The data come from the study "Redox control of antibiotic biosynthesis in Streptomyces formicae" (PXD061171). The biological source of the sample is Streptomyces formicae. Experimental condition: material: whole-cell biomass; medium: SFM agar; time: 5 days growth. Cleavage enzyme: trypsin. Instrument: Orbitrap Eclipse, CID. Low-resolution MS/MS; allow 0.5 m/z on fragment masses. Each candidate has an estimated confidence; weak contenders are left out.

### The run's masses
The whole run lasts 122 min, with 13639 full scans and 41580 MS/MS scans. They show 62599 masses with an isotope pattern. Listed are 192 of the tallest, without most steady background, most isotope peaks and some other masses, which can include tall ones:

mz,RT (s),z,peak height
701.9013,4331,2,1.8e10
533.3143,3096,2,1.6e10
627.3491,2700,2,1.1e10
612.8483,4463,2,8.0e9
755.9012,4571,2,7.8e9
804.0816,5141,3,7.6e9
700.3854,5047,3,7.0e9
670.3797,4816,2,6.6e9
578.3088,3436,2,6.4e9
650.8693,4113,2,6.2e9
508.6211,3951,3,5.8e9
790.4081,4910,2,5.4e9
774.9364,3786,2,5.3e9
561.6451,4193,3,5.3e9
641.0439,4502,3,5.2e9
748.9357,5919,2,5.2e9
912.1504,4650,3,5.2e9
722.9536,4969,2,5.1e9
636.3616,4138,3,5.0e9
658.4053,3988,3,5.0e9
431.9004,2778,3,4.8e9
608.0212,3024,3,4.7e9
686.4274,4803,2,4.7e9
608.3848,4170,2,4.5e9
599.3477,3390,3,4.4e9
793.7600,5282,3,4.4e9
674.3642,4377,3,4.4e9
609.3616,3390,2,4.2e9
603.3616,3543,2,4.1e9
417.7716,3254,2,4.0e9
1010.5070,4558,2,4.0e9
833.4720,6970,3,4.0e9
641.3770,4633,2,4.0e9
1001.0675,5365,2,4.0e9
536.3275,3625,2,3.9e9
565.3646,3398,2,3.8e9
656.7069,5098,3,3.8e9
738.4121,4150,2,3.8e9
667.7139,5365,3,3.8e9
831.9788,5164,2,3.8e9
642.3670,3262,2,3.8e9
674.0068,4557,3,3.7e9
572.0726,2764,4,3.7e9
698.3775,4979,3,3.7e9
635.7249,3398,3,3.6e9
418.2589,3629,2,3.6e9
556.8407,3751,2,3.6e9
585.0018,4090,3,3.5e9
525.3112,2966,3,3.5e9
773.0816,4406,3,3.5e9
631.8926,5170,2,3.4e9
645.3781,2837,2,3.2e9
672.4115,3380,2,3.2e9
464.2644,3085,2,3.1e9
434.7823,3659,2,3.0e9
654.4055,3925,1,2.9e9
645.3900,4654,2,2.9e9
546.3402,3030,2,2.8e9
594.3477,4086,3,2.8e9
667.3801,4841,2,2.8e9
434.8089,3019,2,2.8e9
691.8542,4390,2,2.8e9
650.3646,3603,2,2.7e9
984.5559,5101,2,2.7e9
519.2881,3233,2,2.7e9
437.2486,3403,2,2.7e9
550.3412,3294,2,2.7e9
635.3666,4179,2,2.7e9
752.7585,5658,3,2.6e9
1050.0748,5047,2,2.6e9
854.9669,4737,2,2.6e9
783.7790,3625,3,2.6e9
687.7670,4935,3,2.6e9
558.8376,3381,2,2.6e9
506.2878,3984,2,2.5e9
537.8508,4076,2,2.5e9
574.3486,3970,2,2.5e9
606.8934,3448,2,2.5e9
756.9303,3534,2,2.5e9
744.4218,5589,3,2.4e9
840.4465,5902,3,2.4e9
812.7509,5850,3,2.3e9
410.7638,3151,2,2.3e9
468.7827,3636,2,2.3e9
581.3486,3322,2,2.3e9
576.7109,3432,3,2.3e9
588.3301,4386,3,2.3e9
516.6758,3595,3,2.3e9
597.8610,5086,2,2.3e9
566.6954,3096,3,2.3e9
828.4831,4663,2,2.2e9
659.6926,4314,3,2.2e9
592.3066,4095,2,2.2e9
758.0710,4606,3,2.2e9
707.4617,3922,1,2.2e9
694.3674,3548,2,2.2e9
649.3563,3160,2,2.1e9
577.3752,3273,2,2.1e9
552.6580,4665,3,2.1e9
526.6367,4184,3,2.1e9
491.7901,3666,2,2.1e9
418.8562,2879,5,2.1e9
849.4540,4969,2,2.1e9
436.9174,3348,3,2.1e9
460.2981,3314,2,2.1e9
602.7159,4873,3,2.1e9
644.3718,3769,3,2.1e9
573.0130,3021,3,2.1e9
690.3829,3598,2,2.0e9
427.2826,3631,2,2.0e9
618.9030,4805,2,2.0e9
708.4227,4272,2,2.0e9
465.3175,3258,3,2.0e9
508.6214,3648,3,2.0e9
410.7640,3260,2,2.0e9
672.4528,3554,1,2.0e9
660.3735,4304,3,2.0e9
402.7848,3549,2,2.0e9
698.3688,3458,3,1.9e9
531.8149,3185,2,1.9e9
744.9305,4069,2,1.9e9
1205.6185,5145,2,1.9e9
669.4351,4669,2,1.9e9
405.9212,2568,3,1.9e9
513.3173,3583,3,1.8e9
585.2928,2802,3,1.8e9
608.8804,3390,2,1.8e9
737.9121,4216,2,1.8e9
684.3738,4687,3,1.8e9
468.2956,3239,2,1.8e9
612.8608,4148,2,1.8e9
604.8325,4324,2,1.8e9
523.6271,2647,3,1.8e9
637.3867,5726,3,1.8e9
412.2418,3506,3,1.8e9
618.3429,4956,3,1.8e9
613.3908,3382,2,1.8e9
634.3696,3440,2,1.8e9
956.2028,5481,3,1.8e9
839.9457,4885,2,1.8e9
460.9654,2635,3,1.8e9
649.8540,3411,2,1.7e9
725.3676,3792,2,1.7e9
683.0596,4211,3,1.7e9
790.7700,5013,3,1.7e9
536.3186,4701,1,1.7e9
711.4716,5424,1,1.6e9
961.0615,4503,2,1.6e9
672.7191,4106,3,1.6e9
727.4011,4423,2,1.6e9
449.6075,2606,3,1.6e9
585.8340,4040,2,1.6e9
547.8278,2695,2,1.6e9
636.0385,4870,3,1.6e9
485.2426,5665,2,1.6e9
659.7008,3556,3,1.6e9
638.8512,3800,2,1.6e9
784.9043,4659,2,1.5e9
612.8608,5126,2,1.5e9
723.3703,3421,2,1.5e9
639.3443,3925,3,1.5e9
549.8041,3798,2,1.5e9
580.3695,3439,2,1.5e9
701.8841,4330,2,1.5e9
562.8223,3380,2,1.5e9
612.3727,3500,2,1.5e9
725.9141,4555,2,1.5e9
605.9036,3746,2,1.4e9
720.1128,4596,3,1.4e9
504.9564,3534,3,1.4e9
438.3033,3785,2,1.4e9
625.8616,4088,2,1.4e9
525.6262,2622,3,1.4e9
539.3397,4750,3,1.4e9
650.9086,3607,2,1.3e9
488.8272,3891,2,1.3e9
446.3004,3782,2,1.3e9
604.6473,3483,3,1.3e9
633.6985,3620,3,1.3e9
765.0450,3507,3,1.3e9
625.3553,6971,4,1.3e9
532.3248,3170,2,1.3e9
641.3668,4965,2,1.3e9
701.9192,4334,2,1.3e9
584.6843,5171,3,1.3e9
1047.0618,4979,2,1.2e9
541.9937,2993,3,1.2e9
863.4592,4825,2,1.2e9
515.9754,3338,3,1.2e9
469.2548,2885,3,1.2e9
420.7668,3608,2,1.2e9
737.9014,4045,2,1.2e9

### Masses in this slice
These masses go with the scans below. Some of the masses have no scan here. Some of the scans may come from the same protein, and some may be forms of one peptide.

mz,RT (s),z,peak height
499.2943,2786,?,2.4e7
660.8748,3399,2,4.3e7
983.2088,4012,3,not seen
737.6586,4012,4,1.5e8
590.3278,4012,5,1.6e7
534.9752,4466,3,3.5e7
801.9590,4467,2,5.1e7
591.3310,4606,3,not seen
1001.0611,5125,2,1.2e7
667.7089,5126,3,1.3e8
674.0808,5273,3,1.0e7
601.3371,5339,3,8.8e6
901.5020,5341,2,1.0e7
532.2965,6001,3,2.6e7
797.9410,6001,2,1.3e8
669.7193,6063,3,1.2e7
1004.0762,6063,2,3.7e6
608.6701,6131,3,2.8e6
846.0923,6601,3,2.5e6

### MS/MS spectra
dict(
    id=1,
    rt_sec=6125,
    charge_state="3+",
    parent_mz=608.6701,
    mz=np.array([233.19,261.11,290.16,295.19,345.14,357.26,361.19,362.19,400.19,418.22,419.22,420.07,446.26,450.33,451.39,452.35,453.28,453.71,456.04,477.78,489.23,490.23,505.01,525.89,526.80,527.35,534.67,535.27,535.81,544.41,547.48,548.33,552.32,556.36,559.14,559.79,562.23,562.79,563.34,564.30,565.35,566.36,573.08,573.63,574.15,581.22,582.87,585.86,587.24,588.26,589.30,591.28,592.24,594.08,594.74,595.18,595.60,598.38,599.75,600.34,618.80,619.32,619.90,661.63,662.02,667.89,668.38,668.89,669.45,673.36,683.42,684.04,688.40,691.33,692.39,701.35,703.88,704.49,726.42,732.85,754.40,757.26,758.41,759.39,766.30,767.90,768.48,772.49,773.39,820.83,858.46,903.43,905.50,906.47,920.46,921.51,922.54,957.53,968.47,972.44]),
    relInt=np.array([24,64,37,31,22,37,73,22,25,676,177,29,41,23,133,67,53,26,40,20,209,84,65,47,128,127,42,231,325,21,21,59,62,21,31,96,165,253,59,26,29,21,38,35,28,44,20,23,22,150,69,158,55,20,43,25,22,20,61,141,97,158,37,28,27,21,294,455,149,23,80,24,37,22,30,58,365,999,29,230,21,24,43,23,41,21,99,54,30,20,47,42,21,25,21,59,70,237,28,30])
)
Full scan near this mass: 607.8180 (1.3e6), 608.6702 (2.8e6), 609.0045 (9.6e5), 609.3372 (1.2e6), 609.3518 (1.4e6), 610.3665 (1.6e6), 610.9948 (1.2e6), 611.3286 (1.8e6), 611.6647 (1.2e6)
First choice: [+304.2071]-IPDGAFFALVAGADR
Conf.: 99%
Protein: VWFA domain-containing protein (KY5_3484, A0A291QA48)
Assignments: 290.16 -> y2, 361.19 -> y3, 418.22 -> y4, 489.23 -> y5, 588.26 -> y6, 701.35 -> y7, 772.49 -> y8, 758.41 -> b5, 905.50 -> b6, 526.80 -> b7^2, 562.79 -> b8^2, 619.32 -> b9^2, 668.38 -> b10^2, 732.85 -> b12^2, 451.39 -> y9-H2O^2, 703.88 -> y14^2 or b11^2, 362.19 -> y3 iso1, 419.22 -> y4 iso1, 490.23 -> y5 iso1, 589.30 -> y6 iso1, 759.39 -> b5 iso1, 773.39 -> y8 iso1

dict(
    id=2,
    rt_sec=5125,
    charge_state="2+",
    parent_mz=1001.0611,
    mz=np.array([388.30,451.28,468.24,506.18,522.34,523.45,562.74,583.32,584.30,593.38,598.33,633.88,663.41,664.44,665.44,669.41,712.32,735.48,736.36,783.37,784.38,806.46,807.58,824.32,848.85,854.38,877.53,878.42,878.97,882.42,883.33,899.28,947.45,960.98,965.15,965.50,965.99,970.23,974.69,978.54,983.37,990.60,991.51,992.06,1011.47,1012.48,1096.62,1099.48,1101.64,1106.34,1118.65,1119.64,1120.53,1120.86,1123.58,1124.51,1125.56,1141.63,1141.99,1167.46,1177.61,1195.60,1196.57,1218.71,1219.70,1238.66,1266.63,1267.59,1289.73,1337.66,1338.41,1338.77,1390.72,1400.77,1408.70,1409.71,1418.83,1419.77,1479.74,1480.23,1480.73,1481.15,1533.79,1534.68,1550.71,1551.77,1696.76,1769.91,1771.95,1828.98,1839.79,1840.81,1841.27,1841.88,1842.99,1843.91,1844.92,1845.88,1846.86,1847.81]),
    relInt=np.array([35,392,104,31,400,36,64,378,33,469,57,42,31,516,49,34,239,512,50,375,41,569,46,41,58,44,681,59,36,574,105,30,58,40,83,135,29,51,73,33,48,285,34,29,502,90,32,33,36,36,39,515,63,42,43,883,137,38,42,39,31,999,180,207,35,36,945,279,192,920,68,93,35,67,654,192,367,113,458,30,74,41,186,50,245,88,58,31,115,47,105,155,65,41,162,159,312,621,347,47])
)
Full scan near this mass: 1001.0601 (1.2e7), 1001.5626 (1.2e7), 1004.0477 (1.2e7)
First choice: [+304.2071]-YDEAVELAAAAAAK[+304.2071]
Conf.: 99%
Protein: Aldehyde dehydrogenase (KY5_1575c, A0A291Q520)
Assignments: 451.28 -> y1, 522.34 -> y2, 593.38 -> y3, 664.44 -> y4, 735.48 -> y5, 806.46 -> y6, 877.53 -> y7, 990.60 -> y8, 1119.64 -> y9, 1218.71 -> y10, 1289.73 -> y11, 1418.83 -> y12, 1533.79 -> y13, 468.24 -> b1, 583.32 -> b2, 712.32 -> b3, 783.37 -> b4, 882.42 -> b5, 1011.47 -> b6, 1124.51 -> b7, 1195.60 -> b8, 1266.63 -> b9, 1337.66 -> b10, 1408.70 -> b11, 1479.74 -> b12, 1550.71 -> b13, 1101.64 -> y9-H2O, 1400.77 -> y12-H2O, 1177.61 -> b8-H2O, 1390.72 -> b11-H2O, 854.38 -> a5, 1096.62 -> a7, 1238.66 -> a9, 992.06 -> parent-H2O^2, 523.45 -> y2 iso1, 584.30 -> b2 iso1, 665.44 -> y4 iso1, 736.36 -> y5 iso1, 784.38 -> b4 iso1, 807.58 -> y6 iso1, 878.42 -> y7 iso1, 883.33 -> b5 iso1, 991.51 -> y8 iso1, 1012.48 -> b6 iso1, 1120.53 -> y9 iso1, 1125.56 -> b7 iso1, 1196.57 -> b8 iso1, 1219.70 -> y10 iso1, 1267.59 -> b9 iso1, 1409.71 -> b11 iso1, 1419.77 -> y12 iso1, 1534.68 -> y13 iso1, 1551.77 -> b13 iso1

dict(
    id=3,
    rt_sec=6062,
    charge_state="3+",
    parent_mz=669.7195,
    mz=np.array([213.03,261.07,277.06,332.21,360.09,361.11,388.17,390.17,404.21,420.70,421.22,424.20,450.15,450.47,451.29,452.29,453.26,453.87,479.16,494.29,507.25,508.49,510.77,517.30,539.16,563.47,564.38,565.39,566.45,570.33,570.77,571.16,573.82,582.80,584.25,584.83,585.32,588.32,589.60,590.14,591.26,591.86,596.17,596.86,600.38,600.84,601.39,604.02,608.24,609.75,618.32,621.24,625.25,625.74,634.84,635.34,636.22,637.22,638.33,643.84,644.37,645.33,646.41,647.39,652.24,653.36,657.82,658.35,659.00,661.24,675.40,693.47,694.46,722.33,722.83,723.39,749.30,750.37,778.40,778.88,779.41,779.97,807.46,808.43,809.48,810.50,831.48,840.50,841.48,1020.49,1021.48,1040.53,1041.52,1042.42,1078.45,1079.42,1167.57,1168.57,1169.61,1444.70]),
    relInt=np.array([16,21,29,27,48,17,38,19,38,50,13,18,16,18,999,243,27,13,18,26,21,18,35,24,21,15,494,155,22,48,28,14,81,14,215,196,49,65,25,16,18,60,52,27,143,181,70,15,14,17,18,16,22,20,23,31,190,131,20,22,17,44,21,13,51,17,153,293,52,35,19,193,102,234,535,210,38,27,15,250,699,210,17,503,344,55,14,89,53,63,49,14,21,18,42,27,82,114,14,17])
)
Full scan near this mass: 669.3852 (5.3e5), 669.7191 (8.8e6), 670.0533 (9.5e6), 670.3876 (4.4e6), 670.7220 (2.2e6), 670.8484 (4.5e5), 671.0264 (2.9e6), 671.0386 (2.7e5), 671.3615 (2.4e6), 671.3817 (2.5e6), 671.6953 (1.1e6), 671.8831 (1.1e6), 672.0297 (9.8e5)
First choice: [+304.2071]-VLAGYPDFFELK[+304.2071]
Conf.: 99%
Protein: Uncharacterized protein (KY5_6334, A0A291QIE3)
Assignments: 451.29 -> y1, 564.38 -> y2, 693.47 -> y3, 840.50 -> y4, 420.70 -> y4^2, 494.29 -> y5^2, 600.38 -> y7^2, 404.21 -> b1, 517.30 -> b2, 588.32 -> b3, 645.33 -> b4, 808.43 -> b5, 1020.49 -> b7, 510.77 -> b7^2, 1167.57 -> b8, 584.25 -> b8^2, 658.35 -> b9^2, 722.83 -> b10^2, 779.41 -> b11^2, 570.33 -> b3-H2O, 452.29 -> y1 iso1, 565.39 -> y2 iso1, 646.41 -> b4 iso1, 694.46 -> y3 iso1, 841.48 -> y4 iso1, 1021.48 -> b7 iso1

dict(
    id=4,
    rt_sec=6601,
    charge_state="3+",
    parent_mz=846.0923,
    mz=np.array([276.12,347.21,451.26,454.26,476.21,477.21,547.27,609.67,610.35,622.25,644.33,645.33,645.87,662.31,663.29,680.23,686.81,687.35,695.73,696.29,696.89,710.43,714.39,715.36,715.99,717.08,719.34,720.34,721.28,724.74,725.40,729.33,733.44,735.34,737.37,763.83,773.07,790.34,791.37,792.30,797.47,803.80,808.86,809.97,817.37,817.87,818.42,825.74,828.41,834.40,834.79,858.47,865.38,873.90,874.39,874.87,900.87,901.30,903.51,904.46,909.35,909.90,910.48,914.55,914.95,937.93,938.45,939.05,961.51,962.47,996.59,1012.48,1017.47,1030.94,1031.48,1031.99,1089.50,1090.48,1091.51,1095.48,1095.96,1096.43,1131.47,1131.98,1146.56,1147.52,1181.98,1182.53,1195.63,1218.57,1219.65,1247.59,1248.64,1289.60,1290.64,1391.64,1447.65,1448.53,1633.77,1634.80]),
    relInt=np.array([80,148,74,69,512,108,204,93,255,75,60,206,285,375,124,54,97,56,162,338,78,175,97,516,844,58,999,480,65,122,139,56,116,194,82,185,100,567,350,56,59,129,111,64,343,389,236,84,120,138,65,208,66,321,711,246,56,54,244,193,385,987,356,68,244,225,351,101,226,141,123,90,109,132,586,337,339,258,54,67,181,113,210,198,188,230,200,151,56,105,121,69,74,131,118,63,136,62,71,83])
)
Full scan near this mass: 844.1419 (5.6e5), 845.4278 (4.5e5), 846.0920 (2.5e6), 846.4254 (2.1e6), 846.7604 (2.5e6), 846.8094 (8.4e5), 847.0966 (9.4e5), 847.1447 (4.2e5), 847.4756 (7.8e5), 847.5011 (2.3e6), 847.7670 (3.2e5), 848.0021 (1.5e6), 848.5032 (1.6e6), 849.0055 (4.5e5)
First choice: [+304.2071]-ADDELLQEATGWLAGWEATR
Conf.: 99%
Protein: Nuclease SbcCD subunit C (KY5_0430c, A0A291Q1S1)
Assignments: 276.12 -> y2, 347.21 -> y3, 476.21 -> y4, 662.31 -> y5, 719.34 -> y6, 790.34 -> y7, 903.51 -> y8, 1146.56 -> y10, 1247.59 -> y11, 901.30 -> y16^2, 735.34 -> b4, 961.51 -> b6, 1218.57 -> b8, 1289.60 -> b9, 696.29 -> b10^2, 1633.77 -> b12, 817.87 -> b12^2, 874.39 -> b13^2, 909.90 -> b14^2, 938.45 -> b15^2, 1031.48 -> b16^2, 1095.96 -> b17^2, 644.33 -> y5-H2O, 686.81 -> b10-H2O^2, 645.33 -> y5-NH3 or b9^2, 715.36 -> b11-H2O^2 or y13-H2O^2, 724.74 -> y13^2 or b11^2, 1089.50 -> y9 or b7, 1447.65 -> y13 or b11, 477.21 -> y4 iso1, 663.29 -> y5 iso1, 720.34 -> y6 iso1, 791.37 -> y7 iso1, 962.47 -> b6 iso1, 1290.64 -> b9 iso1, 1634.80 -> b12 iso1

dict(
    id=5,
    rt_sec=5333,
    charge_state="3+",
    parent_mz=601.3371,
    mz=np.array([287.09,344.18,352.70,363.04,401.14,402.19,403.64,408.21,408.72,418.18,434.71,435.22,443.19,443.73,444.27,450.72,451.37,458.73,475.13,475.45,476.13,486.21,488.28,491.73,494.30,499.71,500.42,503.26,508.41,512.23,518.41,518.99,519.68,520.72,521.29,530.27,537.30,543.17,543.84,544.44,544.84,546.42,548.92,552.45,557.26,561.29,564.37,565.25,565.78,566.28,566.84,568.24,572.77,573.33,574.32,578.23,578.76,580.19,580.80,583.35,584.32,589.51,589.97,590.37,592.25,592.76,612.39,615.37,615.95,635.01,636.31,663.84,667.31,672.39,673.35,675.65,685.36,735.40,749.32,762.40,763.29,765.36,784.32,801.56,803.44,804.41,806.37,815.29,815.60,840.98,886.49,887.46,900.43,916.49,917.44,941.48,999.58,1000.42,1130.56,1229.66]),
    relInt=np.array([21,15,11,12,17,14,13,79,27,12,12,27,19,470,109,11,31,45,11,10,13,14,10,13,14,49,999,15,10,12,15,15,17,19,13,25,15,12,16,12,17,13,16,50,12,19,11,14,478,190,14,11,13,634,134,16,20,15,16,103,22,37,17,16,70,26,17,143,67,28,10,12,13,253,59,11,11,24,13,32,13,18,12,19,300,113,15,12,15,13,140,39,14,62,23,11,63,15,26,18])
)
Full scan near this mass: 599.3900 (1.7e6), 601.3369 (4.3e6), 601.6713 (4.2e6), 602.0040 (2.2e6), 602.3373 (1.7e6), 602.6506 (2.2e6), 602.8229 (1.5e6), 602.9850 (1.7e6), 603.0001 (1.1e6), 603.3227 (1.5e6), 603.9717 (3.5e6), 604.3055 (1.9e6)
First choice: [+304.2071]-LGPDQALMVPIGMR
Conf.: 99%
Protein: Cupin (Cyclase/monooxygenase) (KY5_6670c, A0A291QJF4)
Assignments: 573.33 -> y5, 672.39 -> y6, 803.44 -> y7, 916.49 -> y8, 458.73 -> y8^2, 886.49 -> b6, 443.73 -> b6^2, 999.58 -> b7, 500.42 -> b7^2, 1130.56 -> b8, 565.78 -> b8^2, 615.37 -> b9^2, 574.32 -> y5 iso1, 673.35 -> y6 iso1, 804.41 -> y7 iso1, 887.46 -> b6 iso1, 917.44 -> y8 iso1, 1000.42 -> b7 iso1

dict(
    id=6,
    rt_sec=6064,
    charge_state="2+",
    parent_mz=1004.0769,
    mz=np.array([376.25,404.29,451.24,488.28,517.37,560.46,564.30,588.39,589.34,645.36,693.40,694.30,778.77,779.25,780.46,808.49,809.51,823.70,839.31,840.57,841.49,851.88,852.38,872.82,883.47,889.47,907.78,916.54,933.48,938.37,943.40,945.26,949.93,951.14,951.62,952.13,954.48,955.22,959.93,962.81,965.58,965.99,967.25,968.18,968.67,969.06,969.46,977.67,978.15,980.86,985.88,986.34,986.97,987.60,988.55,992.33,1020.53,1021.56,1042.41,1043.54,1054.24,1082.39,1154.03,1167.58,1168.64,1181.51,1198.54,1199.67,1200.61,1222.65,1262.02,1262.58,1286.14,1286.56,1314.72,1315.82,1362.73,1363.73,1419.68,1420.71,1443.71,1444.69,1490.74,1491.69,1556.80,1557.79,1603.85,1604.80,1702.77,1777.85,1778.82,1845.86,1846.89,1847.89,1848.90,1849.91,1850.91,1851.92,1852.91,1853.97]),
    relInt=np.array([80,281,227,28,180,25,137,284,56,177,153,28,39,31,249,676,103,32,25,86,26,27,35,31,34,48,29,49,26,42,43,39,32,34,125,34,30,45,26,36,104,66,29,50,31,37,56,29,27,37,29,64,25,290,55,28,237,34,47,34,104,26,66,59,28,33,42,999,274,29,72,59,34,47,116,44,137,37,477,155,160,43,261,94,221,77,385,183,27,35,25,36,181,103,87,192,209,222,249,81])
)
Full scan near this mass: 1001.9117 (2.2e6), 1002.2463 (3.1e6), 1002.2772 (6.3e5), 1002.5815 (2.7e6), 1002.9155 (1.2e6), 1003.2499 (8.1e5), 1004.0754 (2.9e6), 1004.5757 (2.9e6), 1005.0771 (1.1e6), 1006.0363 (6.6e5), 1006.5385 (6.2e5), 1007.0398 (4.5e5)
The same neutral mass as scan 3, at another charge and at about the same time. Shared peaks include scan 3's b4, b5, b7, b8, y1, y2, y3 and y4.
First choice: [+304.2071]-VLAGYPDFFELK[+304.2071]
Conf.: 99%
Protein: Uncharacterized protein (KY5_6334, A0A291QIE3)
Assignments: 451.24 -> y1, 564.30 -> y2, 693.40 -> y3, 840.57 -> y4, 987.60 -> y5, 1199.67 -> y7, 1362.73 -> y8, 1419.68 -> y9, 1490.74 -> y10, 1603.85 -> y11, 404.29 -> b1, 517.37 -> b2, 588.39 -> b3, 645.36 -> b4, 808.49 -> b5, 1020.53 -> b7, 1167.58 -> b8, 1314.72 -> b9, 1443.71 -> b10, 1556.80 -> b11, 969.46 -> y5-H2O, 376.25 -> a1, 560.46 -> a3, 780.46 -> a5, 589.34 -> b3 iso1, 694.30 -> y3 iso1, 809.51 -> b5 iso1, 841.49 -> y4 iso1, 988.55 -> y5 iso1, 1021.56 -> b7 iso1, 1168.64 -> b8 iso1, 1200.61 -> y7 iso1, 1315.82 -> b9 iso1, 1363.73 -> y8 iso1, 1420.71 -> y9 iso1, 1444.69 -> b10 iso1, 1491.69 -> y10 iso1, 1557.79 -> b11 iso1, 1604.80 -> y11 iso1

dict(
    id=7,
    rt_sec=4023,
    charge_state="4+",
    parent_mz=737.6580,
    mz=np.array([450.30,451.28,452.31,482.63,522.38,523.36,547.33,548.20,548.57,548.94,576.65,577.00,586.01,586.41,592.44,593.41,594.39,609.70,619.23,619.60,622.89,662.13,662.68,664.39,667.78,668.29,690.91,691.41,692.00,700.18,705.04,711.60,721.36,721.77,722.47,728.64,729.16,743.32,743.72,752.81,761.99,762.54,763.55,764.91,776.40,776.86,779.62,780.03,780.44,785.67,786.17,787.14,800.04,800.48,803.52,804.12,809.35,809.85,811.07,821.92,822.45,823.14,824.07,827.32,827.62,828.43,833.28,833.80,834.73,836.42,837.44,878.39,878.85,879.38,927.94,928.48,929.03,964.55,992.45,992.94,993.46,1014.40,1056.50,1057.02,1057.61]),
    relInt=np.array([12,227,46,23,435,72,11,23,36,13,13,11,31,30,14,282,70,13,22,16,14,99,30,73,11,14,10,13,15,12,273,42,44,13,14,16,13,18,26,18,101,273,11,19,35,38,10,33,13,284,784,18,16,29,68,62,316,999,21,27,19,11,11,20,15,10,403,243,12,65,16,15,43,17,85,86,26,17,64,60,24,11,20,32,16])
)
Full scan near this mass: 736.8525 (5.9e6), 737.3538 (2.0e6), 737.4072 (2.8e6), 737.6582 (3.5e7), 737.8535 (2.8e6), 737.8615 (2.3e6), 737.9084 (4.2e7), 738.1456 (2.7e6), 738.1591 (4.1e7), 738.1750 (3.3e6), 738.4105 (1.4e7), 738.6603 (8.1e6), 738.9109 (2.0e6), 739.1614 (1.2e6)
First choice: [+304.2071]-TVTVGVRPEHFDIVEQN[+0.9840]GAAAK[+304.2071]
Conf.: 90%
Protein: Glycerol-3-phosphate ABC transporter, ATP-binding protein UgpC (KY5_3725, A0A291QBA0)
Assignments: 451.28 -> y1, 522.38 -> y2, 593.41 -> y3, 664.39 -> y4, 721.36 -> y5, 836.42 -> y6, 762.54 -> b5, 821.92 -> b12^2, 928.48 -> b14^2, 662.13 -> b15^3, 1056.50 -> b16^2, 705.04 -> b16^3, 786.17 -> b19^3, 809.85 -> b20^3, 833.28 -> b21^3, 452.31 -> y1 iso1, 523.36 -> y2 iso1, 594.39 -> y3 iso1, 763.55 -> b5 iso1, 837.44 -> y6 iso1

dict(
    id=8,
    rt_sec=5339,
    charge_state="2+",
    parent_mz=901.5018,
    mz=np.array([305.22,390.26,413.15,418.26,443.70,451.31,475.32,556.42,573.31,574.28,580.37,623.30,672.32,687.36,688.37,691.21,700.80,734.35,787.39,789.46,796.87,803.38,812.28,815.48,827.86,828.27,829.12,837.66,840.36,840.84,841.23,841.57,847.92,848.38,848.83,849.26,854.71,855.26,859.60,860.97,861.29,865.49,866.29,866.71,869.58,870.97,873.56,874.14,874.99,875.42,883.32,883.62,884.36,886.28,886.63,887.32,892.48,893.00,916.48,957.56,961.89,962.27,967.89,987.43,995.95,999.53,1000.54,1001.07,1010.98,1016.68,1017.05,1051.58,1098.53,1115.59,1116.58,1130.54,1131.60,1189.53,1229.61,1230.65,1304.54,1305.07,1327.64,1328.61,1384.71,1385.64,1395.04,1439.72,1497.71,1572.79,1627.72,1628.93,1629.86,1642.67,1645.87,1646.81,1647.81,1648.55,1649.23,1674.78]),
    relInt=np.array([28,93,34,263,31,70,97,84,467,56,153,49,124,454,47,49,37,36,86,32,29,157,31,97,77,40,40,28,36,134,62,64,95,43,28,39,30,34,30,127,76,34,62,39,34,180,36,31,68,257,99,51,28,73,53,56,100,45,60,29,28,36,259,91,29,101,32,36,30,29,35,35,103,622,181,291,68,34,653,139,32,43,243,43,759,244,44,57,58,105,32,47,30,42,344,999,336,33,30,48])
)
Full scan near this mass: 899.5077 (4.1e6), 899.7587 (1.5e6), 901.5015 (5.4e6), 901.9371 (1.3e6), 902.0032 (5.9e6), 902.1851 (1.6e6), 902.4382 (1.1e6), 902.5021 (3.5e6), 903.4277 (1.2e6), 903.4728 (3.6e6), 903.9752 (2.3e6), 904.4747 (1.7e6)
Same neutral mass as scan 5, at another charge and at about the same time. Shared peaks include scan 5's b7, b8, y5, y6, y7 and y8.
First choice: [+304.2071]-LGPDQALMVPIGMR
Conf.: 99%
Protein: Cupin (Cyclase/monooxygenase) (KY5_6670c, A0A291QJF4)
Assignments: 573.31 -> y5, 672.32 -> y6, 803.38 -> y7, 916.48 -> y8, 987.43 -> y9, 1115.59 -> y10, 1230.65 -> y11, 1327.64 -> y12, 1384.71 -> y13, 418.26 -> b1, 475.32 -> b2, 687.36 -> b4, 815.48 -> b5, 999.53 -> b7, 1130.54 -> b8, 1229.61 -> b9, 1439.72 -> b11, 1627.72 -> b13, 1098.53 -> y10-NH3, 390.26 -> a1, 787.39 -> a5, 892.48 -> parent-H2O^2, 574.28 -> y5 iso1, 688.37 -> b4 iso1, 1000.54 -> b7 iso1, 1116.58 -> y10 iso1, 1131.60 -> b8 iso1, 1328.61 -> y12 iso1, 1385.64 -> y13 iso1

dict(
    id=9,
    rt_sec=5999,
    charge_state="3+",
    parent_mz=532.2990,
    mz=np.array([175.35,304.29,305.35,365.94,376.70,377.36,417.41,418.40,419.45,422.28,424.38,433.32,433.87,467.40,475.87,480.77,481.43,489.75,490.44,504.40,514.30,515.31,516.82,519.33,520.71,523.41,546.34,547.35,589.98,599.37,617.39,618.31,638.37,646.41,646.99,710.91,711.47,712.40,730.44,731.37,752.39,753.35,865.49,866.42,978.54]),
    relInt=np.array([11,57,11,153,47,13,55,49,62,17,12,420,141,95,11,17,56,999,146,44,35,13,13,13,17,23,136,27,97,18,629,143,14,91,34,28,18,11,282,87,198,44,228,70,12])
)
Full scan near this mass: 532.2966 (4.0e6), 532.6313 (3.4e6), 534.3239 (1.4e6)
First choice: [+304.2071]-AFDNLIAELER
Conf.: 99%
Protein: Oxygenase (Secreted protein) (KY5_0486c, A0A291Q1Y9)
Assignments: 304.29 -> y2, 417.41 -> y3, 546.34 -> y4, 617.39 -> y5, 730.44 -> y6, 365.94 -> y6^2, 523.41 -> b2, 638.37 -> b3, 752.39 -> b4, 376.70 -> b4^2, 865.49 -> b5, 433.32 -> b5^2, 489.75 -> b6^2, 589.98 -> b8^2, 646.41 -> b9^2, 710.91 -> b10^2, 547.35 -> y4 iso1, 618.31 -> y5 iso1, 731.37 -> y6 iso1, 753.35 -> b4 iso1, 866.42 -> b5 iso1

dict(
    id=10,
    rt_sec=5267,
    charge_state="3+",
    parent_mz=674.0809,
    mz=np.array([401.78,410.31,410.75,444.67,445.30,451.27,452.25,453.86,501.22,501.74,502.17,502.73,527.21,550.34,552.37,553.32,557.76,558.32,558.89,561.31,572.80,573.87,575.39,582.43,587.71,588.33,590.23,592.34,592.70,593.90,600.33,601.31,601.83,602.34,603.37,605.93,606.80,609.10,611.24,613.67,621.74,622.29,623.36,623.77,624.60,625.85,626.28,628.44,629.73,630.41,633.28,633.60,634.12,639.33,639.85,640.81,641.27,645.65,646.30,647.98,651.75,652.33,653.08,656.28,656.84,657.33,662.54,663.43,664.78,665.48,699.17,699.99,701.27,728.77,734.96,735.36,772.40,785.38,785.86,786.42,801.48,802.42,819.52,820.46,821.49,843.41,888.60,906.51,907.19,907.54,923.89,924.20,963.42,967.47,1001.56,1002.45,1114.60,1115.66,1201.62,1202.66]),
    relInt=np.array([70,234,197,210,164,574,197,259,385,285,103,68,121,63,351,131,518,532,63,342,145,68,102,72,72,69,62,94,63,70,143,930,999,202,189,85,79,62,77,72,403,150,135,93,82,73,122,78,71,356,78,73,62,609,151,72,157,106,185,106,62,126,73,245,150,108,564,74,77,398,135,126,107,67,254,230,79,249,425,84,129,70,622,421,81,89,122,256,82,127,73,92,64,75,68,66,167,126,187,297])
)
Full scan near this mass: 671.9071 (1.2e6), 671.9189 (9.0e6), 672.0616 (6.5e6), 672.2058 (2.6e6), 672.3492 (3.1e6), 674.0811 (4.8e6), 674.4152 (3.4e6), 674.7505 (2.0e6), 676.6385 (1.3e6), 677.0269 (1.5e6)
First choice: [+304.2071]-IAAAGEALLSPVATK[+304.2071]
Conf.: 99%
Protein: Response regulator transcription factor (J4032_27110, A0ABY3WPV3)
Assignments: 451.27 -> y1, 552.37 -> y2, 819.52 -> y5, 906.51 -> y6, 453.86 -> y6^2, 444.67 -> b7^2, 1001.56 -> b8, 501.22 -> b8^2, 1114.60 -> b9, 558.32 -> b9^2, 1201.62 -> b10, 601.83 -> b10^2, 734.96 -> b13^2, 785.86 -> b14^2, 888.60 -> b7 or y6-H2O, 452.25 -> y1 iso1, 553.32 -> y2 iso1, 820.46 -> y5 iso1, 1115.66 -> b9 iso1

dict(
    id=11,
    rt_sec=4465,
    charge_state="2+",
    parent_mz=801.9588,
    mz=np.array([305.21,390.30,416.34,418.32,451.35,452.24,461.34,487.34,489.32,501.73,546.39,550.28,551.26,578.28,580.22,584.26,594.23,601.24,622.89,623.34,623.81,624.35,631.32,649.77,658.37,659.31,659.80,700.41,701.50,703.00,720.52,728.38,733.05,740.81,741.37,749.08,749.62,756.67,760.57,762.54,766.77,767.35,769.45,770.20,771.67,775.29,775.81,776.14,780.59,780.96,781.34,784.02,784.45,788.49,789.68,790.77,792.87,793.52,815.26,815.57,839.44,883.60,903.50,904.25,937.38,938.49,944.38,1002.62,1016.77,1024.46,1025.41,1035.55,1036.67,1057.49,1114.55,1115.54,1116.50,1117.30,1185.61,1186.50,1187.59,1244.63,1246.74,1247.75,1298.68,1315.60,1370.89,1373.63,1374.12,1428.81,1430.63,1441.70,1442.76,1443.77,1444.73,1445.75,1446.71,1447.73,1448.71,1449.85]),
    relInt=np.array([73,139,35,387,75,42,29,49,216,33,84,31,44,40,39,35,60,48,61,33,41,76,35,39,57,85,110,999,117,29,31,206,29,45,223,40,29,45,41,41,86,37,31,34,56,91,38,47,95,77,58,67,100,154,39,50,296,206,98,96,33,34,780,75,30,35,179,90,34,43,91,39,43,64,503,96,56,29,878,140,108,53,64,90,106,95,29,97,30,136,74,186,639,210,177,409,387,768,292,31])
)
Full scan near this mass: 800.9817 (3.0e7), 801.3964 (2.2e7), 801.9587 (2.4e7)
First choice: [+304.2071]-LAGLEDVNAGAIR
Conf.: 99%
Protein: Glycerol-3-phosphate ABC transporter, ATP-binding protein UgpC (KY5_3725, A0A291QBA0)
Assignments: 416.34 -> y4, 487.34 -> y5, 601.24 -> y6, 700.41 -> y7, 815.57 -> y8, 944.38 -> y9, 1057.49 -> y10, 1114.55 -> y11, 1185.61 -> y12, 418.32 -> b1, 489.32 -> b2, 546.39 -> b3, 659.31 -> b4, 788.49 -> b5, 903.50 -> b6, 1002.62 -> b7, 1244.63 -> b10, 1315.60 -> b11, 1428.81 -> b12, 1298.68 -> b11-NH3, 390.30 -> a1, 461.34 -> a2, 760.57 -> a5, 792.87 -> parent-H2O^2, 701.50 -> y7 iso1, 789.68 -> b5 iso1, 1115.54 -> y11 iso1, 1186.50 -> y12 iso1

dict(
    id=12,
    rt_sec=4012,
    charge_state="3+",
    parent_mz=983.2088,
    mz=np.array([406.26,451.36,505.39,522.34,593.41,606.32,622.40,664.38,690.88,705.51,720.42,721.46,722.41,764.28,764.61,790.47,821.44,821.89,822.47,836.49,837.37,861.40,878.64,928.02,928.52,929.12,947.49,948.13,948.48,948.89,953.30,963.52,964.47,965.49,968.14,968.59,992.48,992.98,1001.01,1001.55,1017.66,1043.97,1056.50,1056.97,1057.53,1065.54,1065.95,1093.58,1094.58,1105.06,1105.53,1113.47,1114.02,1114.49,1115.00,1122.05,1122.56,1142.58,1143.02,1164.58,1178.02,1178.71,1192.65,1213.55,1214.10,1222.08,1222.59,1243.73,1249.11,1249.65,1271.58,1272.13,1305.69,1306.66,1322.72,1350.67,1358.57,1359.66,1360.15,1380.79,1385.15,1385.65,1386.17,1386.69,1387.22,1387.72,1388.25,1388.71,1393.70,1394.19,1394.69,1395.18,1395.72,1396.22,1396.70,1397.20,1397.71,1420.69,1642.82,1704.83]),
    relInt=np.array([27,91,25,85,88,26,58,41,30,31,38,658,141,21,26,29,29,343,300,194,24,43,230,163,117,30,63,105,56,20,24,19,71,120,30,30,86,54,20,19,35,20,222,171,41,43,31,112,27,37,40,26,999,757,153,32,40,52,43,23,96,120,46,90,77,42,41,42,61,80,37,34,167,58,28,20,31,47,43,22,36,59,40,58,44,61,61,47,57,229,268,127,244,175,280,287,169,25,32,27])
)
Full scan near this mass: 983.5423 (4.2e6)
The same neutral mass as scan 7, at another charge and at about the same time. Recurring here: scan 7's b14^2, b16^2, y1, y2, y3, y4, y5 and y6.
First choice: [+304.2071]-TVTVGVRPEHFDIVEQN[+0.9840]GAAAK[+304.2071]
Conf.: 99%
Protein: Glycerol-3-phosphate ABC transporter, ATP-binding protein UgpC (KY5_3725, A0A291QBA0)
Assignments: 451.36 -> y1, 522.34 -> y2, 593.41 -> y3, 664.38 -> y4, 721.46 -> y5, 836.49 -> y6, 964.47 -> y7, 1093.58 -> y8, 1192.65 -> y9, 1305.69 -> y10, 1420.69 -> y11, 1704.83 -> y13, 1043.97 -> y16^2, 1122.05 -> y18^2, 1222.08 -> y20^2, 406.26 -> b1, 606.32 -> b3, 705.51 -> b4, 1017.66 -> b7, 1243.73 -> b9, 622.40 -> b9^2, 1380.79 -> b10, 764.61 -> b11^2, 1642.82 -> b12, 821.89 -> b12^2, 878.64 -> b13^2, 928.02 -> b14^2, 992.48 -> b15^2, 1056.50 -> b16^2, 1114.02 -> b17^2, 1142.58 -> b18^2, 1178.02 -> b19^2, 1249.11 -> b21^2, 947.49 -> y7-NH3, 722.41 -> y5 iso1, 837.37 -> y6 iso1, 1094.58 -> y8 iso1, 1306.66 -> y10 iso1

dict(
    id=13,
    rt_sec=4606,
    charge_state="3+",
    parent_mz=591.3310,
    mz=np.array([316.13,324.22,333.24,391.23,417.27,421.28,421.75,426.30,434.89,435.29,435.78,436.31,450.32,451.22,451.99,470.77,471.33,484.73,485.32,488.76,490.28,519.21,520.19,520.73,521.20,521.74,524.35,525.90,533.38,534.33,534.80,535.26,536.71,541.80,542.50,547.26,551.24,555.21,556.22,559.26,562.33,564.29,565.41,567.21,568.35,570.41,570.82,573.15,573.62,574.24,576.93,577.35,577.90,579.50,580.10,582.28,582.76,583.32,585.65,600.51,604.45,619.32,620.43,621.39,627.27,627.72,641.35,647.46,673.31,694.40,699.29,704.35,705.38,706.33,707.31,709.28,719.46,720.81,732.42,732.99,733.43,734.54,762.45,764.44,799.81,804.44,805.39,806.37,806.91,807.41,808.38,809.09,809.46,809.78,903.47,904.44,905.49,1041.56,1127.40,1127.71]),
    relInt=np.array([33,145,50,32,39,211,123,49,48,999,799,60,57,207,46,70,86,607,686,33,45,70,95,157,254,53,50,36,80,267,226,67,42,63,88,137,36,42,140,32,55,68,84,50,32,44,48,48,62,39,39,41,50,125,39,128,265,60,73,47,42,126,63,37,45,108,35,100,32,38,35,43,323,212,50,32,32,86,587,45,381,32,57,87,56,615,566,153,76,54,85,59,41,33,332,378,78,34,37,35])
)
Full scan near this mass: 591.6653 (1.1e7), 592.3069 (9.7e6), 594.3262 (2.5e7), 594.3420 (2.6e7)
First choice: [+304.2071]-SGLGLHVVDAWTGR
Conf.: 99%
Protein: Nuclease SbcCD subunit C (KY5_0430c, A0A291Q1S1)
Assignments: 333.24 -> y3, 519.21 -> y4, 705.38 -> y6, 804.44 -> y7, 903.47 -> y8, 521.20 -> y9^2, 577.35 -> y10^2, 562.33 -> b3, 619.32 -> b4, 732.42 -> b5, 435.29 -> b6^2, 484.73 -> b7^2, 534.80 -> b8^2, 627.72 -> b10^2, 720.81 -> b11^2, 316.13 -> y3-NH3, 582.76 -> b9-H2O^2, 421.28 -> a2, 620.43 -> b4 iso1

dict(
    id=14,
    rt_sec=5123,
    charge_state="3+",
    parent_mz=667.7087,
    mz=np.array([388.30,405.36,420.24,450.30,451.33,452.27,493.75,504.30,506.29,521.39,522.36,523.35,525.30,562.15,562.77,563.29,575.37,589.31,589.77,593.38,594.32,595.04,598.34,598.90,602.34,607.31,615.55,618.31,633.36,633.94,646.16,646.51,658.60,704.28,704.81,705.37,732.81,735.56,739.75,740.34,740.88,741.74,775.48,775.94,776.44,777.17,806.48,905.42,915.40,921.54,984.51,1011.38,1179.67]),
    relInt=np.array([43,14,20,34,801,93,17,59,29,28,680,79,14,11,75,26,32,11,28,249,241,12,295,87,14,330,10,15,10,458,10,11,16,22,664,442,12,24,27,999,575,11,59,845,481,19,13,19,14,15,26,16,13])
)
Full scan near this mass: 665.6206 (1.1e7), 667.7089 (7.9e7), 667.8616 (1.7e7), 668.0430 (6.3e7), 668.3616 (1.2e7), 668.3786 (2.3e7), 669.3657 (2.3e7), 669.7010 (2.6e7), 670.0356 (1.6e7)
Same neutral mass as scan 2, at another charge and at about the same time. Recurring here: that scan's y1, y2, y3 and y5.
First choice: [+304.2071]-YDEAVELAAAAAAK[+304.2071]
Conf.: 90%
Protein: Aldehyde dehydrogenase (KY5_1575c, A0A291Q520)
Assignments: 451.33 -> y1, 522.36 -> y2, 593.38 -> y3, 735.56 -> y5, 562.77 -> b7^2, 598.34 -> b8^2, 633.94 -> b9^2, 704.81 -> b11^2, 740.34 -> b12^2, 775.94 -> b13^2, 504.30 -> y2-H2O, 575.37 -> y3-H2O, 452.27 -> y1 iso1, 523.35 -> y2 iso1

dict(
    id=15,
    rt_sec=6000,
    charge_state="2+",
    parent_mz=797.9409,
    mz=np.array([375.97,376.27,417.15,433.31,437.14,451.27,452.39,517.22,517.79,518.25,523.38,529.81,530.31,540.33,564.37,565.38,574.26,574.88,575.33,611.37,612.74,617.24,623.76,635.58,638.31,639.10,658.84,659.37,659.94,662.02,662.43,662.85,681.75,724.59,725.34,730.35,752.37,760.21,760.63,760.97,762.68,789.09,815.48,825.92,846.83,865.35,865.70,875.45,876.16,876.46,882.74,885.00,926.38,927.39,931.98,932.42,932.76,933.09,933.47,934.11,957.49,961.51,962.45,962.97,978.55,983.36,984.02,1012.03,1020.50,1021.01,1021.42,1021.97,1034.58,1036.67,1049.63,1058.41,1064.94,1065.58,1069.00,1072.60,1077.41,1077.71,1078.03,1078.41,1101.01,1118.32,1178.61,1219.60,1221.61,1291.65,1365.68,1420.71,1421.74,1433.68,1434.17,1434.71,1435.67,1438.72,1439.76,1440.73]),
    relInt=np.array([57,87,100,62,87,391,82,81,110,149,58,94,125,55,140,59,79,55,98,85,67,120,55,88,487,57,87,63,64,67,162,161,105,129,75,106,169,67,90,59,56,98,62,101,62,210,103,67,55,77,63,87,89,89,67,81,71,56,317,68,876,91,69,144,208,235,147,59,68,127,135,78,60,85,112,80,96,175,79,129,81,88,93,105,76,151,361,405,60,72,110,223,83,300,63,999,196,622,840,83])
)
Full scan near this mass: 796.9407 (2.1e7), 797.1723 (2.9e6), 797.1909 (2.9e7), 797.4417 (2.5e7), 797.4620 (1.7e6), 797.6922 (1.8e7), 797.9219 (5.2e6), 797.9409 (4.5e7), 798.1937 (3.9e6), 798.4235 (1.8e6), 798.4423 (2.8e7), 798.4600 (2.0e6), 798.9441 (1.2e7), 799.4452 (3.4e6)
The same neutral mass as scan 9, in a different charge state and at about the same time. Recurring here: that scan's b2, b3, b4, b5, y3, y5 and y6.
First choice: [+304.2071]-AFDNLIAELER
Conf.: 99%
Protein: Oxygenase (Secreted protein) (KY5_0486c, A0A291Q1Y9)
Assignments: 417.15 -> y3, 617.24 -> y5, 730.35 -> y6, 957.49 -> y8, 1072.60 -> y9, 1219.60 -> y10, 376.27 -> b1, 523.38 -> b2, 638.31 -> b3, 752.37 -> b4, 865.35 -> b5, 978.55 -> b6, 1049.63 -> b7, 1178.61 -> b8, 1291.65 -> b9, 1420.71 -> b10, 961.51 -> b6-NH3, 789.09 -> parent-H2O^2, 962.45 -> b6-NH3 iso1, 1421.74 -> b10 iso1

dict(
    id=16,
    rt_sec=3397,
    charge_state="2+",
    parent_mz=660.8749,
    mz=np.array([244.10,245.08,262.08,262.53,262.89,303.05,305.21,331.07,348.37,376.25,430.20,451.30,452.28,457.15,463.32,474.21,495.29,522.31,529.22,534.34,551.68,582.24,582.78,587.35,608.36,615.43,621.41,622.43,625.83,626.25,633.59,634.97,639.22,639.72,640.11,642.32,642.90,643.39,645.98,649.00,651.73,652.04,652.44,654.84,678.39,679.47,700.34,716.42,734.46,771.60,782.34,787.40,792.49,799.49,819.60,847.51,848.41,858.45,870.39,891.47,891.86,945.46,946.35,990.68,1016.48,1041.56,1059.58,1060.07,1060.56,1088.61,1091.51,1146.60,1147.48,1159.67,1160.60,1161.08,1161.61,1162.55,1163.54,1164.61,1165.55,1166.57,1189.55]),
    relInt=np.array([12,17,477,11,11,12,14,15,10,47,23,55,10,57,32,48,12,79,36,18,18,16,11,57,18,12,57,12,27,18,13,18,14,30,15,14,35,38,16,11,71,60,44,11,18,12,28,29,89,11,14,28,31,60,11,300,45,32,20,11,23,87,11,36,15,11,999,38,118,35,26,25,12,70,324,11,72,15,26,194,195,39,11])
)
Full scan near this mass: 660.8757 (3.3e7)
First choice: [+304.2071]-ASASILPDSR
Conf.: 99%
Protein: Oxygenase (Secreted protein) (KY5_0486c, A0A291Q1Y9)
Assignments: 262.08 -> y2, 474.21 -> y4, 587.35 -> y5, 700.34 -> y6, 787.40 -> y7, 858.45 -> y8, 945.46 -> y9, 376.25 -> b1, 463.32 -> b2, 621.41 -> b4, 734.46 -> b5, 847.51 -> b6, 1059.58 -> b8, 1146.60 -> b9, 457.15 -> y4-NH3, 716.42 -> b5-H2O, 652.04 -> parent-H2O^2, 622.43 -> b4 iso1, 848.41 -> b6 iso1, 946.35 -> y9 iso1, 1147.48 -> b9 iso1

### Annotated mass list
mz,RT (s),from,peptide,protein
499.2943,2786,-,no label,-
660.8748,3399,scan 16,[+304.2071]-ASASILPDSR,Oxygenase (Secreted protein) (A0A291Q1Y9)
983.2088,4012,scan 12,[+304.2071]-TVTVGVRPEHFDIVEQN[+0.9840]GAAAK[+304.2071],"Glycerol-3-phosphate ABC transporter, ATP-binding protein UgpC (A0A291QBA0)"
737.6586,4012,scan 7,[+304.2071]-TVTVGVRPEHFDIVEQN[+0.9840]GAAAK[+304.2071],"Glycerol-3-phosphate ABC transporter, ATP-binding protein UgpC (A0A291QBA0)"
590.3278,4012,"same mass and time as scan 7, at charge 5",[+304.2071]-TVTVGVRPEHFDIVEQN[+0.9840]GAAAK[+304.2071],"Glycerol-3-phosphate ABC transporter, ATP-binding protein UgpC (A0A291QBA0)"
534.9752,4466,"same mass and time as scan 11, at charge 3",[+304.2071]-LAGLEDVNAGAIR,"Glycerol-3-phosphate ABC transporter, ATP-binding protein UgpC (A0A291QBA0)"
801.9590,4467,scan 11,[+304.2071]-LAGLEDVNAGAIR,"Glycerol-3-phosphate ABC transporter, ATP-binding protein UgpC (A0A291QBA0)"
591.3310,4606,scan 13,[+304.2071]-SGLGLHVVDAWTGR,Nuclease SbcCD subunit C (A0A291Q1S1)
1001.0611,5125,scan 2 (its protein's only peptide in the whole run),[+304.2071]-YDEAVELAAAAAAK[+304.2071],Aldehyde dehydrogenase (A0A291Q520) (rests on one peptide)
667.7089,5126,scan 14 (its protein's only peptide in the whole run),[+304.2071]-YDEAVELAAAAAAK[+304.2071],Aldehyde dehydrogenase (A0A291Q520) (rests on one peptide)
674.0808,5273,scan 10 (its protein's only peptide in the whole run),[+304.2071]-IAAAGEALLSPVATK[+304.2071],Response regulator transcription factor (A0ABY3WPV3) (rests on one peptide)
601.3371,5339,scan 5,[+304.2071]-LGPDQALMVPIGMR,Cupin (Cyclase/monooxygenase) (A0A291QJF4)
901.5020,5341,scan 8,[+304.2071]-LGPDQALMVPIGMR,Cupin (Cyclase/monooxygenase) (A0A291QJF4)
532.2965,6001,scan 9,[+304.2071]-AFDNLIAELER,Oxygenase (Secreted protein) (A0A291Q1Y9)
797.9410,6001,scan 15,[+304.2071]-AFDNLIAELER,Oxygenase (Secreted protein) (A0A291Q1Y9)
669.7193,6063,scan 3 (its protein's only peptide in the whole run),[+304.2071]-VLAGYPDFFELK[+304.2071],Uncharacterized protein (A0A291QIE3) (rests on one peptide)
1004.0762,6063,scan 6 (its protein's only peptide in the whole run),[+304.2071]-VLAGYPDFFELK[+304.2071],Uncharacterized protein (A0A291QIE3) (rests on one peptide)
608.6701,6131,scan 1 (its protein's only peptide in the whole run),[+304.2071]-IPDGAFFALVAGADR,VWFA domain-containing protein (A0A291QA48) (rests on one peptide)
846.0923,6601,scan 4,[+304.2071]-ADDELLQEATGWLAGWEATR,Nuclease SbcCD subunit C (A0A291Q1S1)

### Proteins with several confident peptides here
- Scans 4 and 13: 2 peptides of Nuclease SbcCD subunit C (KY5_0430c, A0A291Q1S1). These scans cover residues 420-439 and 945-958 of its 1062 residues.
- Scans 7, 11 and 12: 2 peptides of Glycerol-3-phosphate ABC transporter, ATP-binding protein UgpC (KY5_3725, A0A291QBA0). These scans cover residues 51-63 and 277-298 of its 378 residues.
- Scans 9, 15 and 16: 2 peptides of Oxygenase (Secreted protein) (KY5_0486c, A0A291Q1Y9). These scans cover residues 266-276 and 326-335 of its 339 residues.